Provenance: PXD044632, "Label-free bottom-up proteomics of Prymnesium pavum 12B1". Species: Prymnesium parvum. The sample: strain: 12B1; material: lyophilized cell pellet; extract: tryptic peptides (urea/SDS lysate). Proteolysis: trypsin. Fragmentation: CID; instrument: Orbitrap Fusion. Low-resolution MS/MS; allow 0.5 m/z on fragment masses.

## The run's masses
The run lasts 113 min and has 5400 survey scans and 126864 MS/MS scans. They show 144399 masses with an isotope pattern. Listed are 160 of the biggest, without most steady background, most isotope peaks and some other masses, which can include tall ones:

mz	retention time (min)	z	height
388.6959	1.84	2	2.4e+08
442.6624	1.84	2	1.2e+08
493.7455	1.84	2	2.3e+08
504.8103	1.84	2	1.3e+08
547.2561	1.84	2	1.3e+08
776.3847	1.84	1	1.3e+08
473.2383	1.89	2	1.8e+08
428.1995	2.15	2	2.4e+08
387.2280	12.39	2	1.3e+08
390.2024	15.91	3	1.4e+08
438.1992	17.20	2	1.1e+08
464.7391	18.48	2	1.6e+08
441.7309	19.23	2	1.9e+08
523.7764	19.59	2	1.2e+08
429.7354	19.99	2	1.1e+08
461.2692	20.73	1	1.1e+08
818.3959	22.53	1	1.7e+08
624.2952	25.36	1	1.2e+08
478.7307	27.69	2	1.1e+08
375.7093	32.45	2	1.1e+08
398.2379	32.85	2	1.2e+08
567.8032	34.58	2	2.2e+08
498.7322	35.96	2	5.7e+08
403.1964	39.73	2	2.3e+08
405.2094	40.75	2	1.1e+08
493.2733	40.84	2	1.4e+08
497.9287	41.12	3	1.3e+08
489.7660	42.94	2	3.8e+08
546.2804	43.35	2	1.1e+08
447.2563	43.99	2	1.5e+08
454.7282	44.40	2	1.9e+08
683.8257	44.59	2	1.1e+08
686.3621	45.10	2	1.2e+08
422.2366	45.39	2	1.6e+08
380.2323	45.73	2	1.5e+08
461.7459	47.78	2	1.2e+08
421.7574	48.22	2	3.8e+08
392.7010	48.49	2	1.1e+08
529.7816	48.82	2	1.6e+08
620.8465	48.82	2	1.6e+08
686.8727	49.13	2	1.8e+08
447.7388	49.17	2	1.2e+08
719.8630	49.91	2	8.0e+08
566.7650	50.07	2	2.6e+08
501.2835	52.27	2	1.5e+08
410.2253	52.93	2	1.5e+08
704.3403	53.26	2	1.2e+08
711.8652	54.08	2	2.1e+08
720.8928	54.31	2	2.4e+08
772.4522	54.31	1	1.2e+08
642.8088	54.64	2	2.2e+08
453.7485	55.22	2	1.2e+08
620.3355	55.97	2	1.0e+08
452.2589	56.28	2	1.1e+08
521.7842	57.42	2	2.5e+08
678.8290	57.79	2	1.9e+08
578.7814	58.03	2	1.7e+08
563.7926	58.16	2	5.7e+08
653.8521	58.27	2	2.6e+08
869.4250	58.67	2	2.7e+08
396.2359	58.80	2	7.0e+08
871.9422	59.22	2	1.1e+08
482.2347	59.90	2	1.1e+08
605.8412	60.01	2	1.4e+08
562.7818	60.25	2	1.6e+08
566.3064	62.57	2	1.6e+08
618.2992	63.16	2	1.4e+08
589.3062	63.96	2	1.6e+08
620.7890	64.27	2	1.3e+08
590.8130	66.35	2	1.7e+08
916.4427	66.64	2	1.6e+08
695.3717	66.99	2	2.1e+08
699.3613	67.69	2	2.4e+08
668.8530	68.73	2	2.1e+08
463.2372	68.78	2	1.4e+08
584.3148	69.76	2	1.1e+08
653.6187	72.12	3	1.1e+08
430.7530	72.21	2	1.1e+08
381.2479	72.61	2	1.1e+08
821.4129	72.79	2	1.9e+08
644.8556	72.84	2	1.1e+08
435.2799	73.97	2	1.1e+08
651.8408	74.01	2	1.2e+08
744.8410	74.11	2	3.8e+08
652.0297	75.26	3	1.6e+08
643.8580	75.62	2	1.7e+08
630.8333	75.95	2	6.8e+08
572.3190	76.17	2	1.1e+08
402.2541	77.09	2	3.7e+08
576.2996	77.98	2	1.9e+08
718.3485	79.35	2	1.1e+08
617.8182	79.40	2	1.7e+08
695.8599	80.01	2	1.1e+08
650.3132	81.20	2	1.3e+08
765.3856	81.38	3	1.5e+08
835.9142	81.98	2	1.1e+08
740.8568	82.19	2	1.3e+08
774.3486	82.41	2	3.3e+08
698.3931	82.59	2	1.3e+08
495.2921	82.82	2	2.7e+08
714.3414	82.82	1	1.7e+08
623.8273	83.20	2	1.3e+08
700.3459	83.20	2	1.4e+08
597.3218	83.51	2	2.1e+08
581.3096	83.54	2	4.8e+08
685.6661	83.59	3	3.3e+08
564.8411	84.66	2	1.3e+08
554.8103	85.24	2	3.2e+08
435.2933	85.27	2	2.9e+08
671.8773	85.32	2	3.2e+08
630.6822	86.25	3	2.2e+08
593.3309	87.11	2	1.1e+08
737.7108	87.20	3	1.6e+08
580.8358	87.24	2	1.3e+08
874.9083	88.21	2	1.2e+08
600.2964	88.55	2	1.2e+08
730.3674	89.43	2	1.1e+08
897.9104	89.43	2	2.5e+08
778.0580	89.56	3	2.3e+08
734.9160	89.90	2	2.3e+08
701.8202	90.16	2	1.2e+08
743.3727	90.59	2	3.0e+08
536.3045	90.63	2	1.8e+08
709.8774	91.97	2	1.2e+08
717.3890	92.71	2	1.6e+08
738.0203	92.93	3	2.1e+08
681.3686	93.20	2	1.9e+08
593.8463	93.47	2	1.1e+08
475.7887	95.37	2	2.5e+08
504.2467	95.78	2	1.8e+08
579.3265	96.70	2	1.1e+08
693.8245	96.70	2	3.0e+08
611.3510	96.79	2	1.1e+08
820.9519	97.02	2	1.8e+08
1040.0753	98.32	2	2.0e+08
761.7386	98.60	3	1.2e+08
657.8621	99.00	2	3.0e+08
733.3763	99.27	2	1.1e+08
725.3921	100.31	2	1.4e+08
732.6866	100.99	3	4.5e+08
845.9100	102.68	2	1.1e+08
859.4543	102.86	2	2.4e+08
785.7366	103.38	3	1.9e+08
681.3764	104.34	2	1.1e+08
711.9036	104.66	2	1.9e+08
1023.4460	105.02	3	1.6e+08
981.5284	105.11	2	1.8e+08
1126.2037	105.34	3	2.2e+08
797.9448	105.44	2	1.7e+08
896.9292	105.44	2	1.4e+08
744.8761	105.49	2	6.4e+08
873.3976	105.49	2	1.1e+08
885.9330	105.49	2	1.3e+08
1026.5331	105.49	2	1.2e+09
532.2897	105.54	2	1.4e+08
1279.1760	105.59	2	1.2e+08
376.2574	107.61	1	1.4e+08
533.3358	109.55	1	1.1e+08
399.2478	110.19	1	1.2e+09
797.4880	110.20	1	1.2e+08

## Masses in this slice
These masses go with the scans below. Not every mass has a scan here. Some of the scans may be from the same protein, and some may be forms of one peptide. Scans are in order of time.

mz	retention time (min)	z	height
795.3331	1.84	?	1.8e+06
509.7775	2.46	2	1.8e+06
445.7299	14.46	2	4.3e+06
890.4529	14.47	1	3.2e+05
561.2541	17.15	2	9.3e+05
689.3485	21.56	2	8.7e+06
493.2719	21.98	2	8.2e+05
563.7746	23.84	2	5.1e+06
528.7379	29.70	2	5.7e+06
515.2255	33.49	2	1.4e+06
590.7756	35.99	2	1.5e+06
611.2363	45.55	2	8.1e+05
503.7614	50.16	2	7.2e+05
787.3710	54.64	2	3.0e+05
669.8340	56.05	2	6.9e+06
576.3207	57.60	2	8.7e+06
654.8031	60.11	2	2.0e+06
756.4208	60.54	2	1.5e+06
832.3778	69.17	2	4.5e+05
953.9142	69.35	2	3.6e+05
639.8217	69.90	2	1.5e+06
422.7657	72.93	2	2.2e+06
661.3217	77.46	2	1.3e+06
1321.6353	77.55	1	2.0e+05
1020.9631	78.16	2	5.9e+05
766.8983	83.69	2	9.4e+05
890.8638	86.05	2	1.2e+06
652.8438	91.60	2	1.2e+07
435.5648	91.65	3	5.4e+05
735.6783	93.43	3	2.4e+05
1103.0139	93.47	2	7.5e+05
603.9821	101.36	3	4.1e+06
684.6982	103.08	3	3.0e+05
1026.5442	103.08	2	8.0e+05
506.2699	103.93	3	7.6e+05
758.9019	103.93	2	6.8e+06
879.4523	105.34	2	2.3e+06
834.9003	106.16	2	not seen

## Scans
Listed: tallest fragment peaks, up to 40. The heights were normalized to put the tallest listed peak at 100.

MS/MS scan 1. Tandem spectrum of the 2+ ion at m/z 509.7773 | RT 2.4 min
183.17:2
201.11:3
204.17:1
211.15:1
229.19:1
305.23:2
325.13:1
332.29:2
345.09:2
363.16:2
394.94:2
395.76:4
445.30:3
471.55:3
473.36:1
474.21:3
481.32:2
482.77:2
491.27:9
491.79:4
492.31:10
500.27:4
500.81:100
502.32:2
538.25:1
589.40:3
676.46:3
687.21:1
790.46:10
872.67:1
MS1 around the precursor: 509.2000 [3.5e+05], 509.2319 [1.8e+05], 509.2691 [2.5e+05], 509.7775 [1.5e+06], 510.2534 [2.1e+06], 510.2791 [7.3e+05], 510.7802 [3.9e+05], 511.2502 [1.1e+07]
Peak identities: [(332.29, "y3"), (445.30, "y4"), (502.32, "y5"), (589.40, "y6"), (676.46, "y7"), (790.46, "y8"), (395.76, "y8++"), (229.19, "b2"), (211.15, "b2-H2O"), (325.13, "b3-H2O"), (500.27, "b5-NH3"), (201.11, "a2"), (500.81, "prec-H2O++")]
Proposed sequence: EVNSSGIGKK [0.99]
Source protein: Serine hydroxymethyltransferase (AB1Y20_017475, A0AB34JP43)

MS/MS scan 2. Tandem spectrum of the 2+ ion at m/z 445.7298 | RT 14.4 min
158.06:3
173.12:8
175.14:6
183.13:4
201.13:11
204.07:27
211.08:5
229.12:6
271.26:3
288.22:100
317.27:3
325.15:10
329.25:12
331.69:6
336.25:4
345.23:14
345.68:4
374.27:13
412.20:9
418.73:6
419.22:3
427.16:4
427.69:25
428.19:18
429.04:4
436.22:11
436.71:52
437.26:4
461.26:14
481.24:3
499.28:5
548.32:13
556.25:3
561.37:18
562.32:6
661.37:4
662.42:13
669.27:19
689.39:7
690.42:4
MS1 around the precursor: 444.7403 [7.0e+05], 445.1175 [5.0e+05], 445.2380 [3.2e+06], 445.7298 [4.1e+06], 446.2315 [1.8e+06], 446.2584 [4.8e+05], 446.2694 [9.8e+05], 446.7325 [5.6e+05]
Against scan 1, the neutral mass is about 128.10 Da lighter. The peaks in common include that scan's b2. Moved by the same mass: that scan's y3 to 204.07 (y2 here), y4 to 317.27 (y3 here), y5 to 374.27 (y4 here), y6 to 461.26 (y5 here), y7 to 548.32 (y6 here).
Peak identities: [(204.07, "y2"), (317.27, "y3"), (374.27, "y4"), (461.26, "y5"), (548.32, "y6"), (662.42, "y7"), (331.69, "y7++"), (229.12, "b2"), (211.08, "b2-H2O"), (325.15, "b3-H2O"), (412.20, "b4-H2O"), (499.28, "b5-H2O"), (556.25, "b6-H2O"), (669.27, "b7-H2O"), (201.13, "a2"), (436.71, "prec-H2O++")]
Proposed sequence: EVNSSGIGK [0.99]
Source protein: Serine hydroxymethyltransferase (AB1Y20_017475, A0AB34JP43)

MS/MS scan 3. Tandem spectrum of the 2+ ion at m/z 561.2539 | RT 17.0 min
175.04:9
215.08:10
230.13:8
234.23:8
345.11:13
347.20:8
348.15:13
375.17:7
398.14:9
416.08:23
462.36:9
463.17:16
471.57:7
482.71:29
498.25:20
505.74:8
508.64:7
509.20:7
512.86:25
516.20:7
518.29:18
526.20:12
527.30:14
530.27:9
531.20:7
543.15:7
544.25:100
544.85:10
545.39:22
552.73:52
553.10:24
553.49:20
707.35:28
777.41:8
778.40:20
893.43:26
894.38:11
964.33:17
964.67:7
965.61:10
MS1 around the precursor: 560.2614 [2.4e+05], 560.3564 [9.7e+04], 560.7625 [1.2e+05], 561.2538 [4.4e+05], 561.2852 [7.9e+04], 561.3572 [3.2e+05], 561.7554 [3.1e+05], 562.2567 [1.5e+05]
Peak identities: [(175.04, "y1"), (375.17, "y3"), (462.36, "y4"), (777.41, "y7"), (230.13, "b3"), (345.11, "b4"), (416.08, "b5"), (508.64, "y10-H2O++"), (398.14, "b5-H2O")]
Proposed sequence: SAADADESTVR [0.99]
Source protein: Uncharacterized protein (AB1Y20_017824, A0AB34JPU7)

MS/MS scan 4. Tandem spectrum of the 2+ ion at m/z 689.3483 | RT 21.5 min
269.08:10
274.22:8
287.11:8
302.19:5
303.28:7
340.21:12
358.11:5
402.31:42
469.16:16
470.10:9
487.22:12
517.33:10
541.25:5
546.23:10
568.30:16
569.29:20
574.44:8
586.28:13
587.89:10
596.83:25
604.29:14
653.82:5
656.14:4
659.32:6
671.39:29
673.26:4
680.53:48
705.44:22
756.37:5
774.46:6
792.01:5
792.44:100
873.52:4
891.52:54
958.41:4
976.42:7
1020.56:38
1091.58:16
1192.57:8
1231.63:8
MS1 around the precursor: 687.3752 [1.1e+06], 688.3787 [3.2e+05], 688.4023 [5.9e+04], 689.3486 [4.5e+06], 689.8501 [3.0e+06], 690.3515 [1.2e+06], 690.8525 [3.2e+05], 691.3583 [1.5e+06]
Peak identities: [(303.28, "y2"), (402.31, "y3"), (1020.56, "y9"), (1091.58, "y10"), (546.23, "y10++"), (287.11, "b3"), (358.11, "b4"), (659.32, "b7"), (976.42, "b10"), (1231.63, "b12"), (269.08, "b3-H2O"), (340.21, "b4-H2O"), (958.41, "b10-H2O"), (680.53, "prec-H2O++")]
Proposed sequence: KSAADADESTVRK [0.50]
Source protein: Uncharacterized protein (AB1Y20_017824, A0AB34JPU7), if the peptide is right

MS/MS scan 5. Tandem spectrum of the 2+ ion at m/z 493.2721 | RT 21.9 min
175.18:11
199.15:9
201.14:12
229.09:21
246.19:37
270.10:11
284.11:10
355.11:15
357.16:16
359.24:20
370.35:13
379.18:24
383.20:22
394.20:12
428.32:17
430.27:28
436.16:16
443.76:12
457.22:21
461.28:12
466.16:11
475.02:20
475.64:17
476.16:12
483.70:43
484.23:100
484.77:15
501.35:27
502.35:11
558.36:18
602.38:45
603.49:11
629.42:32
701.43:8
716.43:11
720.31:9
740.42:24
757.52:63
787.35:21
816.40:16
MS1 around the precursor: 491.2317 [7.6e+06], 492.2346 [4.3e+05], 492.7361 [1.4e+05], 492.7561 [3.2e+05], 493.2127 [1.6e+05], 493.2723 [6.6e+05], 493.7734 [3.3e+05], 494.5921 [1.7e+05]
Peak identities: [(175.18, "y1"), (246.19, "y2"), (359.24, "y3"), (430.27, "y4"), (558.36, "y5"), (629.42, "y6"), (757.52, "y7"), (443.76, "y8++"), (229.09, "b2"), (357.16, "b3"), (428.32, "b4"), (740.42, "b7"), (201.14, "a2"), (484.23, "prec-H2O++")]
Proposed sequence: VEQAQAIAR [0.99]
Source protein: G-protein coupled receptors family 3 profile domain-containing protein (AB1Y20_013482, A0AB34IIU2)

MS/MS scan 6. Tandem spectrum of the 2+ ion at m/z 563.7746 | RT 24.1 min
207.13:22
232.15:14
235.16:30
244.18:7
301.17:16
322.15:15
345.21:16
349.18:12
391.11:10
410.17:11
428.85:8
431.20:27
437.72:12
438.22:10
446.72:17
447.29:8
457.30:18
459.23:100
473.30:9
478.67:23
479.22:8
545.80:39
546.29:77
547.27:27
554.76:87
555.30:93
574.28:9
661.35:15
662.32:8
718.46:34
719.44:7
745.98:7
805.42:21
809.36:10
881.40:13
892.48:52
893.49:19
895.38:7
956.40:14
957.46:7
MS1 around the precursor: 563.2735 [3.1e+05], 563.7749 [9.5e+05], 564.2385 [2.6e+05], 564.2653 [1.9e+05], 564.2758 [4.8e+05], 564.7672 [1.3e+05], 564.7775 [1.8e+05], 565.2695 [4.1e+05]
Peak identities: [(232.15, "y2"), (345.21, "y3"), (473.30, "y4"), (574.28, "y5"), (661.35, "y6"), (718.46, "y7"), (805.42, "y8"), (892.48, "y9"), (446.72, "y9++"), (235.16, "b2"), (322.15, "b3"), (895.38, "b9"), (391.11, "b4-H2O"), (207.13, "a2"), (554.76, "prec-H2O++"), (662.32, "y6 isotope"), (719.44, "y7 isotope"), (893.49, "y9 isotope")]
Proposed sequence: YASSGSTQIGR [0.99]
Source protein: Transmembrane protein family 132 fourth domain-containing protein (AB1Y20_021478, A0AB34JM64)

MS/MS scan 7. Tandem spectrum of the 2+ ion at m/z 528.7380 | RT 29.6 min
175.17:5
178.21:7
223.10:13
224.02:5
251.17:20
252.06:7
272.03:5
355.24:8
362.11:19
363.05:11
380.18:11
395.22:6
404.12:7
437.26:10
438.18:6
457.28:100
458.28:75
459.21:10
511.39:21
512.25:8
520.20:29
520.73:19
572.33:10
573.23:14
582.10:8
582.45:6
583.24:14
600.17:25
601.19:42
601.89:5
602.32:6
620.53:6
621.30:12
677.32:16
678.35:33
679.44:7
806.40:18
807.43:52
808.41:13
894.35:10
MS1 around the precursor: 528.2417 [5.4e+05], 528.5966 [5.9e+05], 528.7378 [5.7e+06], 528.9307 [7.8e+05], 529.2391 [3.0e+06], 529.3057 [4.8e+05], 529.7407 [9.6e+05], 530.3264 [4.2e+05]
Peak identities: [(175.17, "y1"), (457.28, "y4"), (677.32, "y6"), (806.40, "y7"), (251.17, "b2"), (380.18, "b3"), (437.26, "b4"), (600.17, "b5"), (362.11, "b3-H2O"), (223.10, "a2")]
Proposed sequence: YSEGYPNAR [0.99]
Source protein: Serine hydroxymethyltransferase (AB1Y20_017475, A0AB34JP43)

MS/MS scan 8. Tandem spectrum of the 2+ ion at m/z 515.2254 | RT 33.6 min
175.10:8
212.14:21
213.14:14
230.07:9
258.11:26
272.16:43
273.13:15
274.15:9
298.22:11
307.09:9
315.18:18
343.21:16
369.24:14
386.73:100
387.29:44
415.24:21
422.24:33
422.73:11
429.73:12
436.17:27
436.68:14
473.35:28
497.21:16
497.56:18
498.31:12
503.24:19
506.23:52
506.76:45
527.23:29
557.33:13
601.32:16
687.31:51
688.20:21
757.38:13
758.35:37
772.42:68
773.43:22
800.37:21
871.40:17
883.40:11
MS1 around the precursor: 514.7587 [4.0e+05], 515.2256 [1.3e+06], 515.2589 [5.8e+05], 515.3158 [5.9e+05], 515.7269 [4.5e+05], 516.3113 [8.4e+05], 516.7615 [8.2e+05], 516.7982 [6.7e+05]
Peak identities: [(307.09, "y2"), (527.23, "y4"), (687.31, "y5"), (800.37, "y6"), (871.40, "y7"), (436.17, "y7++"), (230.07, "b3"), (343.21, "b4"), (503.24, "b5"), (883.40, "b8"), (212.14, "b3-H2O"), (315.18, "a4"), (506.23, "prec-H2O++"), (688.20, "y5 isotope")]
Proposed sequence: ASALC(cam)GYC(cam)K [0.99]
Source protein: Uncharacterized protein (AB1Y20_023389, A0AB34JD40)

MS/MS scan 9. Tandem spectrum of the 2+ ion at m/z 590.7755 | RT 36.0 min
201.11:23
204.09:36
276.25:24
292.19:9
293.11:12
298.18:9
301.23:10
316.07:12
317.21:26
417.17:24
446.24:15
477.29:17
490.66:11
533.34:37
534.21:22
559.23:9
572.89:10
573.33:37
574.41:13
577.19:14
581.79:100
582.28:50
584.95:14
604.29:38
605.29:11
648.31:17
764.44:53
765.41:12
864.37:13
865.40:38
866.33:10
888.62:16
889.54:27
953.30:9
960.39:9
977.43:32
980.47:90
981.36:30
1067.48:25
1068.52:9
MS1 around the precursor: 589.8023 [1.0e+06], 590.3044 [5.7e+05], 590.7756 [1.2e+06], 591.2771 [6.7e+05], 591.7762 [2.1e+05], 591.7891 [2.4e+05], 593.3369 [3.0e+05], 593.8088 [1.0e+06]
Peak identities: [(204.09, "y2"), (317.21, "y3"), (446.24, "y4"), (533.34, "y5"), (604.29, "y6"), (764.44, "y7"), (865.40, "y8"), (980.47, "y9"), (490.66, "y9++"), (1067.48, "y10"), (201.11, "b2"), (316.07, "b3"), (417.17, "b4"), (577.19, "b5"), (648.31, "b6"), (864.37, "b8"), (977.43, "b9"), (298.18, "b3-H2O"), (559.23, "b5-H2O"), (581.79, "prec-H2O++"), (605.29, "y6 isotope"), (765.41, "y7 isotope"), (866.33, "y8 isotope"), (981.36, "y9 isotope"), (1068.52, "y10 isotope")]
Proposed sequence: LSDTC(cam)ASEIGK [0.99]
Source protein: Uncharacterized protein (AB1Y20_004045, A0AB34J6F5)

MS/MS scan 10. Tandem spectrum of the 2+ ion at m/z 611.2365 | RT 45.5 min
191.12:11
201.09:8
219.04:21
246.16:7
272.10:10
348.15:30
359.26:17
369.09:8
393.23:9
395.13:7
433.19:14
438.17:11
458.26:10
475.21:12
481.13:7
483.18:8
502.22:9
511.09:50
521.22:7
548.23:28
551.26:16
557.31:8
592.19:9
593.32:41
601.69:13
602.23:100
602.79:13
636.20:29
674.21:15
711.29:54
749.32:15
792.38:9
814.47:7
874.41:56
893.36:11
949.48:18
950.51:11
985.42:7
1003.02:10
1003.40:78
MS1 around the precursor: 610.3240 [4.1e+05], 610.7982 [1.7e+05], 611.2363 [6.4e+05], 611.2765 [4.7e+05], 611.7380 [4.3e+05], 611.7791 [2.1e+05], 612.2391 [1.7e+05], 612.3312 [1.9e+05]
Peak identities: [(433.19, "y3"), (548.23, "y4"), (711.29, "y5"), (874.41, "y6"), (438.17, "y6++"), (1003.40, "y7"), (502.22, "y7++"), (219.04, "b2"), (348.15, "b3"), (511.09, "b4"), (674.21, "b5"), (985.42, "y7-H2O"), (201.09, "b2-H2O"), (191.12, "a2"), (483.18, "a4"), (602.23, "prec-H2O++")]
Proposed sequence: SMEYYDEER [0.99]
Source protein: glycine--tRNA ligase (AB1Y20_013102, A0AB34IK99)

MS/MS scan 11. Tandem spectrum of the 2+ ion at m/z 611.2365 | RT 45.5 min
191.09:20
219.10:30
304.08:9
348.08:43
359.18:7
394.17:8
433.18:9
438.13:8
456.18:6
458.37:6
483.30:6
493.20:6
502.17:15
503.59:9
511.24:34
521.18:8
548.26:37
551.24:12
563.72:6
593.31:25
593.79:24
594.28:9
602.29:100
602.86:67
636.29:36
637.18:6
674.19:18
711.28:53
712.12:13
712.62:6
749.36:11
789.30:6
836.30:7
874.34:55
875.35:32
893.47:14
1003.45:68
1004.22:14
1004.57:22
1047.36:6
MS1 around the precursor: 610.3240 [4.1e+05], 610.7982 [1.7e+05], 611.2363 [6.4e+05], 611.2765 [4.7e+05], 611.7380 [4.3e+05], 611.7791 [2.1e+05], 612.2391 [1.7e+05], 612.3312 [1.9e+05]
The same precursor as scan 10 and at about the same time. Shared peaks include that scan's b5, y3, y4, y5, y6, y6++, y7 and y7++.
Peak identities: [(304.08, "y2"), (433.18, "y3"), (548.26, "y4"), (711.28, "y5"), (874.34, "y6"), (438.13, "y6++"), (1003.45, "y7"), (502.17, "y7++"), (219.10, "b2"), (348.08, "b3"), (511.24, "b4"), (674.19, "b5"), (789.30, "b6"), (1047.36, "b8"), (493.20, "b4-H2O"), (191.09, "a2"), (483.30, "a4"), (602.29, "prec-H2O++"), (712.12, "y5 isotope"), (875.35, "y6 isotope")]
Proposed sequence: SMEYYDEER [0.99]
Source protein: glycine--tRNA ligase (AB1Y20_013102, A0AB34IK99)

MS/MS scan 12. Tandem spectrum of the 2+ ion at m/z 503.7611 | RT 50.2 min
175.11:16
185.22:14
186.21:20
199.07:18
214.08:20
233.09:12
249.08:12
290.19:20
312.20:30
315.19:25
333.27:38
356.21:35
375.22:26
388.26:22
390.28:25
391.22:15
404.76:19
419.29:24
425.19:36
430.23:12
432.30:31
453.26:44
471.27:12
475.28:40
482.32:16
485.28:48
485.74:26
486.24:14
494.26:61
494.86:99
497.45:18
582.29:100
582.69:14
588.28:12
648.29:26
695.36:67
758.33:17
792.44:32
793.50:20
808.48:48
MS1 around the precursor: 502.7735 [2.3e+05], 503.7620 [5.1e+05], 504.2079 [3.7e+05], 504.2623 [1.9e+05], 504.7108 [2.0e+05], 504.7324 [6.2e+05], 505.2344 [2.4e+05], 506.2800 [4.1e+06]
Peak identities: [(175.11, "y1"), (290.19, "y2"), (419.29, "y3"), (582.29, "y4"), (695.36, "y5"), (808.48, "y6"), (404.76, "y6++"), (453.26, "y7++"), (199.07, "b2"), (312.20, "b3"), (425.19, "b4"), (588.28, "b5"), (494.86, "prec-H2O++")]
Proposed sequence: TPILYEDR [0.99]
Source protein: Transmembrane protein family 132 fourth domain-containing protein (AB1Y20_021478, A0AB34JM64)

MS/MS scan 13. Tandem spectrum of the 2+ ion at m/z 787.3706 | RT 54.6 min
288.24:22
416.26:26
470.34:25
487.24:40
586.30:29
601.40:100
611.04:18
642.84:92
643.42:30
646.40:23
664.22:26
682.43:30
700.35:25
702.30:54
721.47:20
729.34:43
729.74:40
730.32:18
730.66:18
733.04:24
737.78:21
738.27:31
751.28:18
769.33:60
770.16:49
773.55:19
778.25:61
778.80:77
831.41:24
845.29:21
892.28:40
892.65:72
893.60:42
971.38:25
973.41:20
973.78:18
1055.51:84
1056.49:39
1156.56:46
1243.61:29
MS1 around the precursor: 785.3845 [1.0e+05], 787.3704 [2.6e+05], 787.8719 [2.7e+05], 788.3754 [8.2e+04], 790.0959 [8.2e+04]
Peak identities: [(288.24, "y2"), (416.26, "y3"), (487.24, "y4"), (601.40, "y5"), (729.34, "y6"), (892.65, "y7"), (1055.51, "y8"), (1156.56, "y9"), (1243.61, "y10"), (702.30, "y11++"), (738.27, "y12++"), (682.43, "b6"), (845.29, "b7"), (973.41, "b8"), (470.34, "y4-NH3"), (664.22, "b6-H2O"), (778.80, "prec-H2O++"), (893.60, "y7 isotope"), (1056.49, "y8 isotope")]
Proposed sequence: VAC(cam)STYYQNAQLR [0.99]
Source protein: Transmembrane protein family 132 fourth domain-containing protein (AB1Y20_021478, A0AB34JM64)

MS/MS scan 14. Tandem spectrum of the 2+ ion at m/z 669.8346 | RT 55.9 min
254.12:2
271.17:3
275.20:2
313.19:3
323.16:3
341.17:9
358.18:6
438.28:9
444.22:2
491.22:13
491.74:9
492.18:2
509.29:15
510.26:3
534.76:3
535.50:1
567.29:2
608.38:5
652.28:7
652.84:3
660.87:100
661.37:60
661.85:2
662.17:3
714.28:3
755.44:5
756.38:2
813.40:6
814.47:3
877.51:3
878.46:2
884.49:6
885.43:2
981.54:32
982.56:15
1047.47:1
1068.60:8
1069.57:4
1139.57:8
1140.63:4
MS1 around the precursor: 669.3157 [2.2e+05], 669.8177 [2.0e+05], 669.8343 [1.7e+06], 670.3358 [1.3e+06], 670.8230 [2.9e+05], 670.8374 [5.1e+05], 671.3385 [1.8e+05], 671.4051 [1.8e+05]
Peak identities: [(275.20, "y2"), (509.29, "y4"), (608.38, "y5"), (755.44, "y6"), (981.54, "y8"), (491.74, "y8++"), (1068.60, "y9"), (534.76, "y9++"), (1139.57, "y10"), (271.17, "b3"), (358.18, "b4"), (254.12, "b3-NH3"), (341.17, "b4-NH3"), (567.29, "b6-NH3"), (714.28, "b7-NH3"), (813.40, "b8-NH3"), (1047.47, "b10-NH3"), (438.28, "y3 or b5-NH3"), (660.87, "prec-H2O++"), (510.26, "y4 isotope"), (756.38, "y6 isotope"), (814.47, "b8-NH3 isotope"), (982.56, "y8 isotope"), (1069.57, "y9 isotope"), (1140.63, "y10 isotope")]
Proposed sequence: QAASPEFVAYQK [0.99]
Source protein: Serine hydroxymethyltransferase (AB1Y20_017475, A0AB34JP43)

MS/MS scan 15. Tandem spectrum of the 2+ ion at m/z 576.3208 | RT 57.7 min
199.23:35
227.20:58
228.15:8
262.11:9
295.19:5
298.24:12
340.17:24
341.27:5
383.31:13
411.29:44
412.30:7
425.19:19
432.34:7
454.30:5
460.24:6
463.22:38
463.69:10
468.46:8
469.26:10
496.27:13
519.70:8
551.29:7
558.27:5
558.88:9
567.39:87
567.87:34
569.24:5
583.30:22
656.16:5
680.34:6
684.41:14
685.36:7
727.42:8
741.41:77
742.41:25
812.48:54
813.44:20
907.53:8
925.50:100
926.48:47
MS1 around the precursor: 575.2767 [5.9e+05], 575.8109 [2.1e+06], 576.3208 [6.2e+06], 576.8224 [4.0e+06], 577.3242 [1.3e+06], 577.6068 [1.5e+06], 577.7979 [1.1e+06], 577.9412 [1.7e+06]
Peak identities: [(262.11, "y2"), (425.19, "y3"), (496.27, "y4"), (583.30, "y5"), (684.41, "y6"), (741.41, "y7"), (812.48, "y8"), (925.50, "y9"), (463.22, "y9++"), (519.70, "y10++"), (227.20, "b2"), (340.17, "b3"), (411.29, "b4"), (468.46, "b5"), (569.24, "b6"), (727.42, "b8"), (907.53, "y9-H2O"), (454.30, "y9-H2O++"), (551.29, "b6-H2O"), (199.23, "a2"), (383.31, "a4"), (567.39, "prec-H2O++"), (412.30, "b4 isotope"), (685.36, "y6 isotope"), (742.41, "y7 isotope"), (813.44, "y8 isotope"), (926.48, "y9 isotope")]
Proposed sequence: IIIAGTSAYSR [0.99]
Source protein: Serine hydroxymethyltransferase (AB1Y20_017475, A0AB34JP43)

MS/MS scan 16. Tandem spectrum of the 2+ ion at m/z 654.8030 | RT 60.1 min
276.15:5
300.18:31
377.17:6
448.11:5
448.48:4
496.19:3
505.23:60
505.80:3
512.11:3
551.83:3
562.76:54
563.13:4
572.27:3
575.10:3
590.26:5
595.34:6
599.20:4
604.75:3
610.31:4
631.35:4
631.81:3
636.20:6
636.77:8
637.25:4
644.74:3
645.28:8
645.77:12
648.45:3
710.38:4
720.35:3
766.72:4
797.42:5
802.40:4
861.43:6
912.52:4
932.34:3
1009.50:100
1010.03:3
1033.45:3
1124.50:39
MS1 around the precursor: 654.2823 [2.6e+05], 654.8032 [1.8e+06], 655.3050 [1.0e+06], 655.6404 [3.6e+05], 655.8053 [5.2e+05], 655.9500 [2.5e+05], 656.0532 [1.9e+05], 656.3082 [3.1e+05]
Peak identities: [(276.15, "y2"), (377.17, "y3"), (595.34, "y5"), (710.38, "y6"), (797.42, "y7"), (912.52, "y8"), (1009.50, "y9"), (505.23, "y9++"), (1124.50, "y10"), (562.76, "y10++"), (300.18, "b3"), (512.11, "b5"), (599.20, "b6"), (861.43, "b8"), (932.34, "b9"), (1033.45, "b10"), (645.77, "prec-H2O++")]
Proposed sequence: ALDPDSDFATTR [0.99]
Source protein: Uncharacterized protein (AB1Y20_017824, A0AB34JPU7)

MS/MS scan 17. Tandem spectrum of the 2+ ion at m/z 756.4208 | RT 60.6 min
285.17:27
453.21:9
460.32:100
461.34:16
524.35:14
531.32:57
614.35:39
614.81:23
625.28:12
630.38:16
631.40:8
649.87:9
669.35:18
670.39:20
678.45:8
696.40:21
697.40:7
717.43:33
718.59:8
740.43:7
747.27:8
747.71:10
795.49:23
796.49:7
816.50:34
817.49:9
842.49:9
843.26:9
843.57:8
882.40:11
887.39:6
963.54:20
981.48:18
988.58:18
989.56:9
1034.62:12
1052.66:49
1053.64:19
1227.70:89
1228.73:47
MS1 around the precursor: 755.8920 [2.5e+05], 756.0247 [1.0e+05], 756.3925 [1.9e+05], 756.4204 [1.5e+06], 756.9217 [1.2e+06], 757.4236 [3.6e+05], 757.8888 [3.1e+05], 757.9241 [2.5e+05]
Peak identities: [(460.32, "y4"), (531.32, "y5"), (630.38, "y6"), (717.43, "y7"), (816.50, "y8"), (887.39, "y9"), (988.58, "y10"), (1227.70, "y13"), (614.35, "y13++"), (649.87, "y14++"), (285.17, "b4"), (453.21, "b6"), (524.35, "b7"), (625.28, "b8"), (696.40, "b9"), (795.49, "b10"), (882.40, "b11"), (981.48, "b12"), (1052.66, "b13"), (678.45, "b9-H2O"), (963.54, "b12-H2O"), (1034.62, "b13-H2O"), (747.71, "prec-H2O++"), (461.34, "y4 isotope"), (631.40, "y6 isotope"), (697.40, "b9 isotope"), (718.59, "y7 isotope"), (796.49, "b10 isotope"), (817.49, "y8 isotope"), (989.56, "y10 isotope"), (1053.64, "b13 isotope"), (1228.73, "y13 isotope")]
Proposed sequence: AAAAPAATAVSVAP(ox)SLK [0.70]
Source protein: Uncharacterized protein (AB1Y20_023389, A0AB34JD40), if the peptide is right

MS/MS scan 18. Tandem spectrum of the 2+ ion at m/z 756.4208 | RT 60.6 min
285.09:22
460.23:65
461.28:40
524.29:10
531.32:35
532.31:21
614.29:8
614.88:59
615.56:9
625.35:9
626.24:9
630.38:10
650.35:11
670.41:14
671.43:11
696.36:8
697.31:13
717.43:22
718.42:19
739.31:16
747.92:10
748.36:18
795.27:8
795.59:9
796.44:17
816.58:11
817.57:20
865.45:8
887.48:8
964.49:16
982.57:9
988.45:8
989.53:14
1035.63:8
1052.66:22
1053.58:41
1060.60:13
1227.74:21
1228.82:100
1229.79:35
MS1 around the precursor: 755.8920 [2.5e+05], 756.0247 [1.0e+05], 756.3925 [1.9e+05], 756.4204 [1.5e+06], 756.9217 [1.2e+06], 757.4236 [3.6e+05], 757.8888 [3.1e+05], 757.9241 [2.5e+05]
Peak identities: [(460.23, "y4"), (531.32, "y5"), (630.38, "y6"), (717.43, "y7"), (816.58, "y8"), (887.48, "y9"), (988.45, "y10"), (1227.74, "y13"), (614.29, "y13++"), (285.09, "b4"), (524.29, "b7"), (625.35, "b8"), (696.36, "b9"), (795.59, "b10"), (1052.66, "b13"), (865.45, "b11-NH3")]
Proposed sequence: AAAAPAATAVSVAP(ox)SLK [0.70]
Source protein: Uncharacterized protein (AB1Y20_023389, A0AB34JD40), if the peptide is right

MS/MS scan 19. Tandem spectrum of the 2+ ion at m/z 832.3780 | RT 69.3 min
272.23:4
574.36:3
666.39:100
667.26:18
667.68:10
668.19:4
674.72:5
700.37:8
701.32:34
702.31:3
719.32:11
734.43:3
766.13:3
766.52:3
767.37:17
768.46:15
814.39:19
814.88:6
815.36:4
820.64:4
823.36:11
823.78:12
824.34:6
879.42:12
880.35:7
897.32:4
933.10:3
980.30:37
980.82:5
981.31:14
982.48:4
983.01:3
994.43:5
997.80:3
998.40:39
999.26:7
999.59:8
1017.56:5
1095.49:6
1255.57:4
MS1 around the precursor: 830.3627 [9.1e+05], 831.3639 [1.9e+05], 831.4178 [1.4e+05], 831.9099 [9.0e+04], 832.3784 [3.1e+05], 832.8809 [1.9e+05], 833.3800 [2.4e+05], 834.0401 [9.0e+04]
Peak identities: [(272.23, "y2"), (666.39, "y6"), (767.37, "y7"), (1255.57, "y12"), (897.32, "b8"), (998.40, "b9"), (766.13, "b7-H2O"), (879.42, "b8-H2O"), (980.30, "b9-H2O"), (823.36, "prec-H2O++"), (667.26, "y6 isotope"), (999.26, "b9 isotope")]
Proposed sequence: C(cam)TFC(cam)GGTLTPPAEPR [0.99]
Source protein: Uncharacterized protein (AB1Y20_023389, A0AB34JD40)

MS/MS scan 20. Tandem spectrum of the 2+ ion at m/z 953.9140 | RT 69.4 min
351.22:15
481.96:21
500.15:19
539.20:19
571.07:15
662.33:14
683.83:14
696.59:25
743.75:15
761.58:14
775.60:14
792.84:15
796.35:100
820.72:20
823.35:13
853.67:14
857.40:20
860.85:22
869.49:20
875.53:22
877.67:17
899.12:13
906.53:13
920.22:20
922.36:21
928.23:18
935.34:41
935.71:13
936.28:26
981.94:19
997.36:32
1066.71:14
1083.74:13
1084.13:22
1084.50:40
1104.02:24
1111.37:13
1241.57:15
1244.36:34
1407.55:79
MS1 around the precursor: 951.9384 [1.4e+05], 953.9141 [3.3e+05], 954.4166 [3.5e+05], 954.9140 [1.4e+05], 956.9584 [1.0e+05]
Peak identities: [(571.07, "y4"), (796.35, "y6"), (997.36, "y8"), (1084.50, "y9"), (1244.36, "y10"), (1407.55, "y11"), (860.85, "y14++"), (500.15, "b5"), (823.35, "b7"), (1111.37, "b10")]
Proposed sequence: EGISIYC(cam)SSNPQC(cam)TYK [0.90]
Source protein: AB hydrolase-1 domain-containing protein (AB1Y20_021228, A0AB34JJ43)

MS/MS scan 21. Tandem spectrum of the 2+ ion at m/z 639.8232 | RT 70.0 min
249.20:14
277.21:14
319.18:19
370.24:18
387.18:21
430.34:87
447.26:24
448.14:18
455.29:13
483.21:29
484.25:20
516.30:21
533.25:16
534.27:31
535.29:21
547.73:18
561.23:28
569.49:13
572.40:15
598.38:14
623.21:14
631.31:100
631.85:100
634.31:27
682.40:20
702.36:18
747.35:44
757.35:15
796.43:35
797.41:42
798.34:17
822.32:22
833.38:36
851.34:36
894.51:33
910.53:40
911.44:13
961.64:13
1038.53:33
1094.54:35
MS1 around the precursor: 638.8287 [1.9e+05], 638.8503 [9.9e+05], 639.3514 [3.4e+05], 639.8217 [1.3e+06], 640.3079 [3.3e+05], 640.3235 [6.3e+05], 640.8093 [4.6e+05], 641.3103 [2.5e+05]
Peak identities: [(319.18, "y3"), (447.26, "y5"), (534.27, "y6"), (796.43, "y8"), (370.24, "b5"), (483.21, "b6"), (598.38, "b7"), (516.30, "y6-H2O"), (455.29, "a6 or y9++"), (631.31, "prec-H2O++")]
Proposed sequence: AAVGALDFSGASGR [0.90]
Source protein: G-protein coupled receptors family 3 profile domain-containing protein (AB1Y20_013482, A0AB34IIU2)

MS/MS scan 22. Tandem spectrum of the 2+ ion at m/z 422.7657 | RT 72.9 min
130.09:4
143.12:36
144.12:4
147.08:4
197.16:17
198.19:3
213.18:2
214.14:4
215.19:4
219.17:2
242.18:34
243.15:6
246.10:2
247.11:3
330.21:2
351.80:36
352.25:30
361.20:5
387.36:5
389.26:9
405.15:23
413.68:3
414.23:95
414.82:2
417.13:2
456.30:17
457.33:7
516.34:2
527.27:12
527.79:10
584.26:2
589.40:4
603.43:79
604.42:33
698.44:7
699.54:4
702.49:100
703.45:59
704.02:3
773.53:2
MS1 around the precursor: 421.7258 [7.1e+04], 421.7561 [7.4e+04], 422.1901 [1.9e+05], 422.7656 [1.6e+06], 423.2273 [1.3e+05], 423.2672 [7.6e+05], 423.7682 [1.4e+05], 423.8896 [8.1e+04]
Peak identities: [(147.08, "y1"), (246.10, "y2"), (456.30, "y4"), (603.43, "y5"), (702.49, "y6"), (351.80, "y6++"), (773.53, "y7"), (387.36, "y7++"), (143.12, "b2"), (242.18, "b3"), (389.26, "b4"), (698.44, "b7"), (130.09, "y1-NH3"), (214.14, "a3"), (414.23, "prec-H2O++"), (457.33, "y4 isotope"), (604.42, "y5 isotope"), (699.54, "b7 isotope"), (703.45, "y6 isotope")]
Proposed sequence: AAVFPLVK [0.95]
Source protein: glycine--tRNA ligase (AB1Y20_013102, A0AB34IK99)

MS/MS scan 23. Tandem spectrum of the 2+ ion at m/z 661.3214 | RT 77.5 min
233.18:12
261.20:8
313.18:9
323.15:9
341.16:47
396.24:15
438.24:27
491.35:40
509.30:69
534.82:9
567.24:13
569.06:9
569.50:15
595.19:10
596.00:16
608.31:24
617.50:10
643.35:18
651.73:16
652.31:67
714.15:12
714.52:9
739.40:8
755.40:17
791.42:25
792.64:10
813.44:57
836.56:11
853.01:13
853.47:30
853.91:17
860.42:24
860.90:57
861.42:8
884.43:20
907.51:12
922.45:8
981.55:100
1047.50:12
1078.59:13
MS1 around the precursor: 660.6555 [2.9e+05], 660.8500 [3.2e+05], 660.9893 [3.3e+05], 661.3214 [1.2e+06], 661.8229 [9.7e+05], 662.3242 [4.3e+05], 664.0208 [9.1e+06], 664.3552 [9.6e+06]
Compared with scan 14, this peptide measures about 17.03 Da lighter. Shared peaks include that scan's y4, y5, y6, y8 and y9++. Moved by the same mass: that scan's b4 to 341.16.
Peak identities: [(509.30, "y4"), (608.31, "y5"), (755.40, "y6"), (981.55, "y8"), (534.82, "y9++"), (341.16, "b4"), (567.24, "b6"), (813.44, "b8"), (1047.50, "b10"), (323.15, "b4-H2O"), (313.18, "a4"), (438.24, "b5 or y3"), (491.35, "y8++ or y4-H2O"), (884.43, "y7 or b9"), (652.31, "prec-H2O++")]
Proposed sequence: (pyro)-QAASPEFVAYQK [0.99]
Source protein: Serine hydroxymethyltransferase (AB1Y20_017475, A0AB34JP43)

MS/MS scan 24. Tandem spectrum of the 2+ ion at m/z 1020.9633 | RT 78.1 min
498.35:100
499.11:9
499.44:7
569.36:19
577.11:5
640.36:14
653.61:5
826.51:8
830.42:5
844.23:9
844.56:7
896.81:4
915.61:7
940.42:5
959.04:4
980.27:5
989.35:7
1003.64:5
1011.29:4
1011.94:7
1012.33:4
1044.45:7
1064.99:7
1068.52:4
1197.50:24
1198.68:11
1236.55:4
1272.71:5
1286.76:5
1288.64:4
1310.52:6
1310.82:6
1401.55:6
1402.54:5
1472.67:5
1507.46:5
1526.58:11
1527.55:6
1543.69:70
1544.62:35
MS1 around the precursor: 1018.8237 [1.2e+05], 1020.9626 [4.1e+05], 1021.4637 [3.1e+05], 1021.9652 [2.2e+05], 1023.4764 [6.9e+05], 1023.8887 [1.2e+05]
Peak identities: [(498.35, "y4"), (569.36, "y5"), (640.36, "y6"), (826.51, "y8"), (940.42, "y9"), (1310.52, "y13"), (844.23, "b8"), (1272.71, "b13"), (1401.55, "b14"), (1472.67, "b15"), (1543.69, "b16"), (1526.58, "b16-NH3"), (1197.50, "y12 or b12-H2O"), (1011.94, "prec-H2O++"), (1402.54, "b14 isotope"), (1527.55, "b16-NH3 isotope"), (1544.62, "b16 isotope")]
Proposed sequence: GGLLC(cam)DDIGEANGEAAPPER [0.90]
Source protein: RRM domain-containing protein (AB1Y20_011048, A0AB34INU9)

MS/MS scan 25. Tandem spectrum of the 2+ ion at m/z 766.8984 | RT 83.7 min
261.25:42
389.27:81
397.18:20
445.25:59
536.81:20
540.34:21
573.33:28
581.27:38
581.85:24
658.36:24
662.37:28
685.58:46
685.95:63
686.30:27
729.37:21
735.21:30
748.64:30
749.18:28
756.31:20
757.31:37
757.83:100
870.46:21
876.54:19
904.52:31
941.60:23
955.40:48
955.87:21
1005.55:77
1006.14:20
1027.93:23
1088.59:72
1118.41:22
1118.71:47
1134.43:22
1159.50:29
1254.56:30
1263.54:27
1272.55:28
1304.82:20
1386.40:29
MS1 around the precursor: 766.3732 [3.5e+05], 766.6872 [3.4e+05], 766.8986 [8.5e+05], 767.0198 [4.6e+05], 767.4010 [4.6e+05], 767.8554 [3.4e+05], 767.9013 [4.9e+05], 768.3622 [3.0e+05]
Peak identities: [(261.25, "y2"), (445.25, "y4"), (658.36, "y6"), (729.37, "y7"), (876.54, "y8"), (1005.55, "y9"), (1118.71, "y10"), (1304.82, "y12"), (1088.59, "b10"), (1159.50, "b11"), (1272.55, "b12"), (397.18, "b4-H2O"), (1254.56, "b12-H2O"), (757.83, "prec-H2O++")]
Proposed sequence: VESVLEM(ox)ANVALNK [0.99]
Source protein: Serine hydroxymethyltransferase (AB1Y20_017475, A0AB34JP43)

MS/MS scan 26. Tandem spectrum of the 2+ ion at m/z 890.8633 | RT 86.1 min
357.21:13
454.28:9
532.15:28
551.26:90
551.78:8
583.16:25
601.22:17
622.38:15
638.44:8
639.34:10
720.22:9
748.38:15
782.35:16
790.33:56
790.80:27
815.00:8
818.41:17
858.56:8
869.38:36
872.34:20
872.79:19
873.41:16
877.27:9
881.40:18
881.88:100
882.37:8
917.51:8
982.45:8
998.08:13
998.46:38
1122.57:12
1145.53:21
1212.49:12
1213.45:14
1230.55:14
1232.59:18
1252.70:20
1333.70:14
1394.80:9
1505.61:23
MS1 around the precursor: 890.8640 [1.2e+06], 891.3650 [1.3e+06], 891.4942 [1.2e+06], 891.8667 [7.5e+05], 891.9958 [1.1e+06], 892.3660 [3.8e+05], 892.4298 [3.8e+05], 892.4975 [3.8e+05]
Peak identities: [(454.28, "y3"), (551.26, "y4"), (622.38, "y5"), (782.35, "y6"), (869.38, "y7"), (998.46, "y8"), (1145.53, "y9"), (1232.59, "y10"), (1333.70, "y11"), (1505.61, "y13"), (1230.55, "b11"), (532.15, "b5-NH3"), (982.45, "b9-NH3"), (1212.49, "b11-H2O"), (1213.45, "b11-NH3"), (881.88, "prec-H2O++")]
Proposed sequence: QFGDTSFESC(cam)APFC(cam)K [0.99]
Source protein: Uncharacterized protein (AB1Y20_023389, A0AB34JD40)

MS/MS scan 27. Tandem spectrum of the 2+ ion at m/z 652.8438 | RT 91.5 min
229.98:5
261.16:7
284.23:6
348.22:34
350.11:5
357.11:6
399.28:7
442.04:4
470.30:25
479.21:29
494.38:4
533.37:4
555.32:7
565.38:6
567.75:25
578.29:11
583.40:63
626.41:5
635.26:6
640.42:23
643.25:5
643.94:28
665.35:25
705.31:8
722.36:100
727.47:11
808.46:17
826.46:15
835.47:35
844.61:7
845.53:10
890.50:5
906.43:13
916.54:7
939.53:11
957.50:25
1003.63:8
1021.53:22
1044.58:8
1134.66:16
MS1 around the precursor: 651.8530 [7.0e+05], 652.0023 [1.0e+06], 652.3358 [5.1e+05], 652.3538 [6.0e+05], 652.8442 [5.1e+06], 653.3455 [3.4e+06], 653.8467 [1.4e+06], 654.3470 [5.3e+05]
Peak identities: [(261.16, "y2"), (348.22, "y3"), (479.21, "y4"), (578.29, "y5"), (665.35, "y6"), (722.36, "y7"), (835.47, "y8"), (906.43, "y9"), (1021.53, "y10"), (1134.66, "y11"), (567.75, "y11++"), (284.23, "b3"), (399.28, "b4"), (470.30, "b5"), (583.40, "b6"), (640.42, "b7"), (727.47, "b8"), (826.46, "b9"), (957.50, "b10"), (1044.58, "b11"), (705.31, "y7-NH3"), (1003.63, "y10-H2O"), (565.38, "b6-H2O"), (808.46, "b9-H2O"), (939.53, "b10-H2O"), (555.32, "a6"), (643.94, "prec-H2O++")]
Proposed sequence: AVLDALGSVMSNK [0.99]
Source protein: Serine hydroxymethyltransferase (AB1Y20_017475, A0AB34JP43)

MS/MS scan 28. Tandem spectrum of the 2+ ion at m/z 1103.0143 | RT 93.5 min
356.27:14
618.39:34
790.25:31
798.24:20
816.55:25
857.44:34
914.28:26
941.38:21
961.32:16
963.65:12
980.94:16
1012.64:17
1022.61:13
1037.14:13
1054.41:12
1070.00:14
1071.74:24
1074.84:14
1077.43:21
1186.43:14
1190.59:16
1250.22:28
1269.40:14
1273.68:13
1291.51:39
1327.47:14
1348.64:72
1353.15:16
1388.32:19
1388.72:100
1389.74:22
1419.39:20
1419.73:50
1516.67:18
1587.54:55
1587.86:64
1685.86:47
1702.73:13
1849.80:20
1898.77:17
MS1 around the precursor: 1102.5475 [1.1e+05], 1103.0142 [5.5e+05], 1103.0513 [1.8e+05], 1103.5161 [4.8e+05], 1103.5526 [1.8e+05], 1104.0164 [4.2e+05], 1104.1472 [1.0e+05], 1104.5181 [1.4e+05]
Peak identities: [(1291.51, "y11"), (1348.64, "y12"), (1419.73, "y13"), (1587.86, "y15"), (1702.73, "y16"), (1849.80, "y17"), (961.32, "y18++"), (356.27, "b5"), (618.39, "b7"), (857.44, "b10"), (914.28, "b11"), (1685.86, "b18"), (1898.77, "b20"), (1273.68, "y11-H2O")]
Proposed sequence: AAAAAFDPAAGPTMDEVVNVC(cam)K [0.90]
Source protein: glycine--tRNA ligase (AB1Y20_013102, A0AB34IK99)

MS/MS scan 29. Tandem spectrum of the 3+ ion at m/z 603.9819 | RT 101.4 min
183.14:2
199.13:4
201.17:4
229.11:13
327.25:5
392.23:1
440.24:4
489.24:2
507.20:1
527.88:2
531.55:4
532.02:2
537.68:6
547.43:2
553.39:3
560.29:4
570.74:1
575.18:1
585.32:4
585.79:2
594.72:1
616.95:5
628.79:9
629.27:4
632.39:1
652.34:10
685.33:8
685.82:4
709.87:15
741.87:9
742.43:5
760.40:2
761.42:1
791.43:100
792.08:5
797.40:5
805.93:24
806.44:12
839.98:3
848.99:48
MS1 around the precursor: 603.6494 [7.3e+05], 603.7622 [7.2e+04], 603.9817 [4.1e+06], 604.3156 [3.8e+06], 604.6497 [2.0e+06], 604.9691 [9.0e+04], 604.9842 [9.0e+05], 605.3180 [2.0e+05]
Peak identities: [(547.43, "y4"), (616.95, "y11++"), (652.34, "y12++"), (709.87, "y13++"), (791.43, "y14++"), (848.99, "y15++"), (229.11, "b2"), (507.20, "b4"), (489.24, "b4-H2O"), (201.17, "a2")]
Proposed sequence: IDYDALEASATLFRPK [0.99]
Source protein: Serine hydroxymethyltransferase (AB1Y20_017475, A0AB34JP43)

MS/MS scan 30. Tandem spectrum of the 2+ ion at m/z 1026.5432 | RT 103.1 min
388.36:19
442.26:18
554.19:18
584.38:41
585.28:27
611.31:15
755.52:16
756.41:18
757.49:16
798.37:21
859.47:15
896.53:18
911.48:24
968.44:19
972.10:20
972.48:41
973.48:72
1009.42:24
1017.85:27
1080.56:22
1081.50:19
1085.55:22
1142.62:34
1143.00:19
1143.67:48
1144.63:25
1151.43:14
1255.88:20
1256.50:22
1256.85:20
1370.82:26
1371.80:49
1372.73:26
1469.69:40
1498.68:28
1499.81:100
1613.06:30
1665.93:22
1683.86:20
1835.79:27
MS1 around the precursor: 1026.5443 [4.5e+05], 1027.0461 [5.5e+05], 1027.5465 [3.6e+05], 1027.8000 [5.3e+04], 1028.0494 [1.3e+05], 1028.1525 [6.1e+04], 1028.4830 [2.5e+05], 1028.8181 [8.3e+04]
Peak identities: [(388.36, "y4"), (584.38, "y6"), (755.52, "y8"), (972.48, "y10"), (1085.55, "y11"), (1142.62, "y12"), (1370.82, "y14"), (1498.68, "y16"), (554.19, "b6"), (611.31, "b7"), (1080.56, "b12"), (1665.93, "y18-NH3"), (1017.85, "prec-H2O++"), (1081.50, "b12 isotope")]
Proposed sequence: ALGQALGADLGLGC(cam)GNPVGLAK [0.90]
Source protein: Arsenite methyltransferase (AB1Y20_020788, A0AB34JYM1)

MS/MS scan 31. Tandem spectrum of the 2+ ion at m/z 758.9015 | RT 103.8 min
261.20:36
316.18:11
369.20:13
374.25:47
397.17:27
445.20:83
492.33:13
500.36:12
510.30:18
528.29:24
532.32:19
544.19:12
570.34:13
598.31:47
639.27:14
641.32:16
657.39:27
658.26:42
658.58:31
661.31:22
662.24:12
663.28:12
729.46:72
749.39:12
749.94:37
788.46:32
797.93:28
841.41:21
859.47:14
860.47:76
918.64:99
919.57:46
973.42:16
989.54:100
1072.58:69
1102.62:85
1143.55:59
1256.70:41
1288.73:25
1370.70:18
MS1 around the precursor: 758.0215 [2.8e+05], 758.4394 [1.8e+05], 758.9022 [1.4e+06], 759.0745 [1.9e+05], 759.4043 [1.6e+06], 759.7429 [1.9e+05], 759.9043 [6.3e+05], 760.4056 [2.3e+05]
Compared with scan 25, the neutral mass is about 15.99 Da lighter. Recurring here: scan 25's y2, y4, y6 and y7. Shifted by that mass: that scan's b10 to 1072.58, b11 to 1143.55, b12 to 1256.70, y8 to 860.47, y9 to 989.54.
Peak identities: [(261.20, "y2"), (374.25, "y3"), (445.20, "y4"), (544.19, "y5"), (658.26, "y6"), (729.46, "y7"), (860.47, "y8"), (989.54, "y9"), (1102.62, "y10"), (1288.73, "y12"), (316.18, "b3"), (528.29, "b5"), (657.39, "b6"), (788.46, "b7"), (859.47, "b8"), (973.42, "b9"), (1072.58, "b10"), (1143.55, "b11"), (1256.70, "b12"), (1370.70, "b13"), (641.32, "y6-NH3"), (397.17, "b4-H2O"), (510.30, "b5-H2O"), (639.27, "b6-H2O"), (841.41, "b8-H2O"), (500.36, "a5"), (749.94, "prec-H2O++")]
Proposed sequence: VESVLEMANVALNK [0.99]
Source protein: Serine hydroxymethyltransferase (AB1Y20_017475, A0AB34JP43)

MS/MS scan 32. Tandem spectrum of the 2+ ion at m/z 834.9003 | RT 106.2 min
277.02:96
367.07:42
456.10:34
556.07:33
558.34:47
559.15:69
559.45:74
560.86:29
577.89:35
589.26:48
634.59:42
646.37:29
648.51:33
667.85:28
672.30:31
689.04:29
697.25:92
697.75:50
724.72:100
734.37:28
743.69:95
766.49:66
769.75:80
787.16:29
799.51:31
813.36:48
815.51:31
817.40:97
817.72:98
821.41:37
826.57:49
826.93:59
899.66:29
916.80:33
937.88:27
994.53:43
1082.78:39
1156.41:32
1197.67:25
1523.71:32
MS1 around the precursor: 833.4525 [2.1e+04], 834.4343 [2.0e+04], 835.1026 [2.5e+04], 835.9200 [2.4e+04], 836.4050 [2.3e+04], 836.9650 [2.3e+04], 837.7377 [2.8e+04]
Peak identities: no assignments
Proposed sequence: unidentified

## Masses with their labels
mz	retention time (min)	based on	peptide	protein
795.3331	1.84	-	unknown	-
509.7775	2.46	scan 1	EVNSSGIGKK	Serine hydroxymethyltransferase (A0AB34JP43)
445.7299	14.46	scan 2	EVNSSGIGK	Serine hydroxymethyltransferase (A0AB34JP43)
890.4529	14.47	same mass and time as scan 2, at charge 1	EVNSSGIGK	Serine hydroxymethyltransferase (A0AB34JP43)
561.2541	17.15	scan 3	SAADADESTVR	Uncharacterized protein (A0AB34JPU7)
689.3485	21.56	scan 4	KSAADADESTVRK (uncertain)	Uncharacterized protein (A0AB34JPU7), if the peptide is right
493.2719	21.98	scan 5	VEQAQAIAR	G-protein coupled receptors family 3 profile domain-containing protein (A0AB34IIU2)
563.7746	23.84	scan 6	YASSGSTQIGR	Transmembrane protein family 132 fourth domain-containing protein (A0AB34JM64)
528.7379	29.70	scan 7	YSEGYPNAR	Serine hydroxymethyltransferase (A0AB34JP43)
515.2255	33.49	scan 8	ASALC(cam)GYC(cam)K	Uncharacterized protein (A0AB34JD40)
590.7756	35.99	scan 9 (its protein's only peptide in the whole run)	LSDTC(cam)ASEIGK	Uncharacterized protein (A0AB34J6F5) (rests on one peptide)
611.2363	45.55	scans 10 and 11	SMEYYDEER	glycine--tRNA ligase (A0AB34IK99)
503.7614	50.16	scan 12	TPILYEDR	Transmembrane protein family 132 fourth domain-containing protein (A0AB34JM64)
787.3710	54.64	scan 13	VAC(cam)STYYQNAQLR	Transmembrane protein family 132 fourth domain-containing protein (A0AB34JM64)
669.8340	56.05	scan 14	QAASPEFVAYQK	Serine hydroxymethyltransferase (A0AB34JP43)
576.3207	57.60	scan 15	IIIAGTSAYSR	Serine hydroxymethyltransferase (A0AB34JP43)
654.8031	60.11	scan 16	ALDPDSDFATTR	Uncharacterized protein (A0AB34JPU7)
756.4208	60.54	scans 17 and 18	AAAAPAATAVSVAP(ox)SLK (uncertain)	Uncharacterized protein (A0AB34JD40), if the peptide is right
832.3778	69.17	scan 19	C(cam)TFC(cam)GGTLTPPAEPR	Uncharacterized protein (A0AB34JD40)
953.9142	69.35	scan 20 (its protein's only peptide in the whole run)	EGISIYC(cam)SSNPQC(cam)TYK	AB hydrolase-1 domain-containing protein (A0AB34JJ43) (rests on one peptide)
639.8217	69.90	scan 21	AAVGALDFSGASGR	G-protein coupled receptors family 3 profile domain-containing protein (A0AB34IIU2)
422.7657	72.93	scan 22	AAVFPLVK	glycine--tRNA ligase (A0AB34IK99)
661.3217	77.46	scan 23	(pyro)-QAASPEFVAYQK	Serine hydroxymethyltransferase (A0AB34JP43)
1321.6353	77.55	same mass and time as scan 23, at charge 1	(pyro)-QAASPEFVAYQK	Serine hydroxymethyltransferase (A0AB34JP43)
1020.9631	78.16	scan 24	GGLLC(cam)DDIGEANGEAAPPER	RRM domain-containing protein (A0AB34INU9)
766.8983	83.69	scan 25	VESVLEM(ox)ANVALNK	Serine hydroxymethyltransferase (A0AB34JP43)
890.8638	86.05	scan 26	QFGDTSFESC(cam)APFC(cam)K	Uncharacterized protein (A0AB34JD40)
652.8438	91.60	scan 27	AVLDALGSVMSNK	Serine hydroxymethyltransferase (A0AB34JP43)
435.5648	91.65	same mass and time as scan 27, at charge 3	AVLDALGSVMSNK	Serine hydroxymethyltransferase (A0AB34JP43)
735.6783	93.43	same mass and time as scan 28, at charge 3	AAAAAFDPAAGPTMDEVVNVC(cam)K	glycine--tRNA ligase (A0AB34IK99)
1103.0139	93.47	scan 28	AAAAAFDPAAGPTMDEVVNVC(cam)K	glycine--tRNA ligase (A0AB34IK99)
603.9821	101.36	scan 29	IDYDALEASATLFRPK	Serine hydroxymethyltransferase (A0AB34JP43)
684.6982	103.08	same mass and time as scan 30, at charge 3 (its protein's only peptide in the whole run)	ALGQALGADLGLGC(cam)GNPVGLAK	Arsenite methyltransferase (A0AB34JYM1) (rests on one peptide)
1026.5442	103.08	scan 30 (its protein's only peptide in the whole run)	ALGQALGADLGLGC(cam)GNPVGLAK	Arsenite methyltransferase (A0AB34JYM1) (rests on one peptide)
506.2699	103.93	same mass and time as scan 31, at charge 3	VESVLEMANVALNK	Serine hydroxymethyltransferase (A0AB34JP43)
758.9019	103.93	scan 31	VESVLEMANVALNK	Serine hydroxymethyltransferase (A0AB34JP43)
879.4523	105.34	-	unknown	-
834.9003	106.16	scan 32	unknown	-

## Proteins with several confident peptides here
- Scans 1, 2, 7, 14, 15, 23, 25, 27, 29 and 31: 8 peptides of Serine hydroxymethyltransferase (AB1Y20_017475, A0AB34JP43). These scans cover residues 76-97, 197-223, 333-344, 388-401 and 449-458 of its 501 residues.
- Scans 3 and 16: 2 peptides of Uncharacterized protein (AB1Y20_017824, A0AB34JPU7). These scans cover residues 54-64 and 274-285 of its 501 residues. Scan 4 may belong here too.
- Scans 5 and 21: 2 peptides of G-protein coupled receptors family 3 profile domain-containing protein (AB1Y20_013482, A0AB34IIU2). These scans cover residues 365-378 and 805-813 of its 874 residues.
- Scans 6, 12 and 13: 3 peptides of Transmembrane protein family 132 fourth domain-containing protein (AB1Y20_021478, A0AB34JM64). These scans cover residues 638-645, 1376-1388 and 1687-1697 of its 4778 residues.
- Scans 8, 19 and 26: 3 peptides of Uncharacterized protein (AB1Y20_023389, A0AB34JD40). These scans cover residues 43-51, 55-69 and 146-160 of its 184 residues. Scans 17 and 18 may belong here too.
- Scans 10, 11, 22 and 28: 3 peptides of glycine--tRNA ligase (AB1Y20_013102, A0AB34IK99). These scans cover residues 126-147, 479-487 and 538-545 of its 637 residues.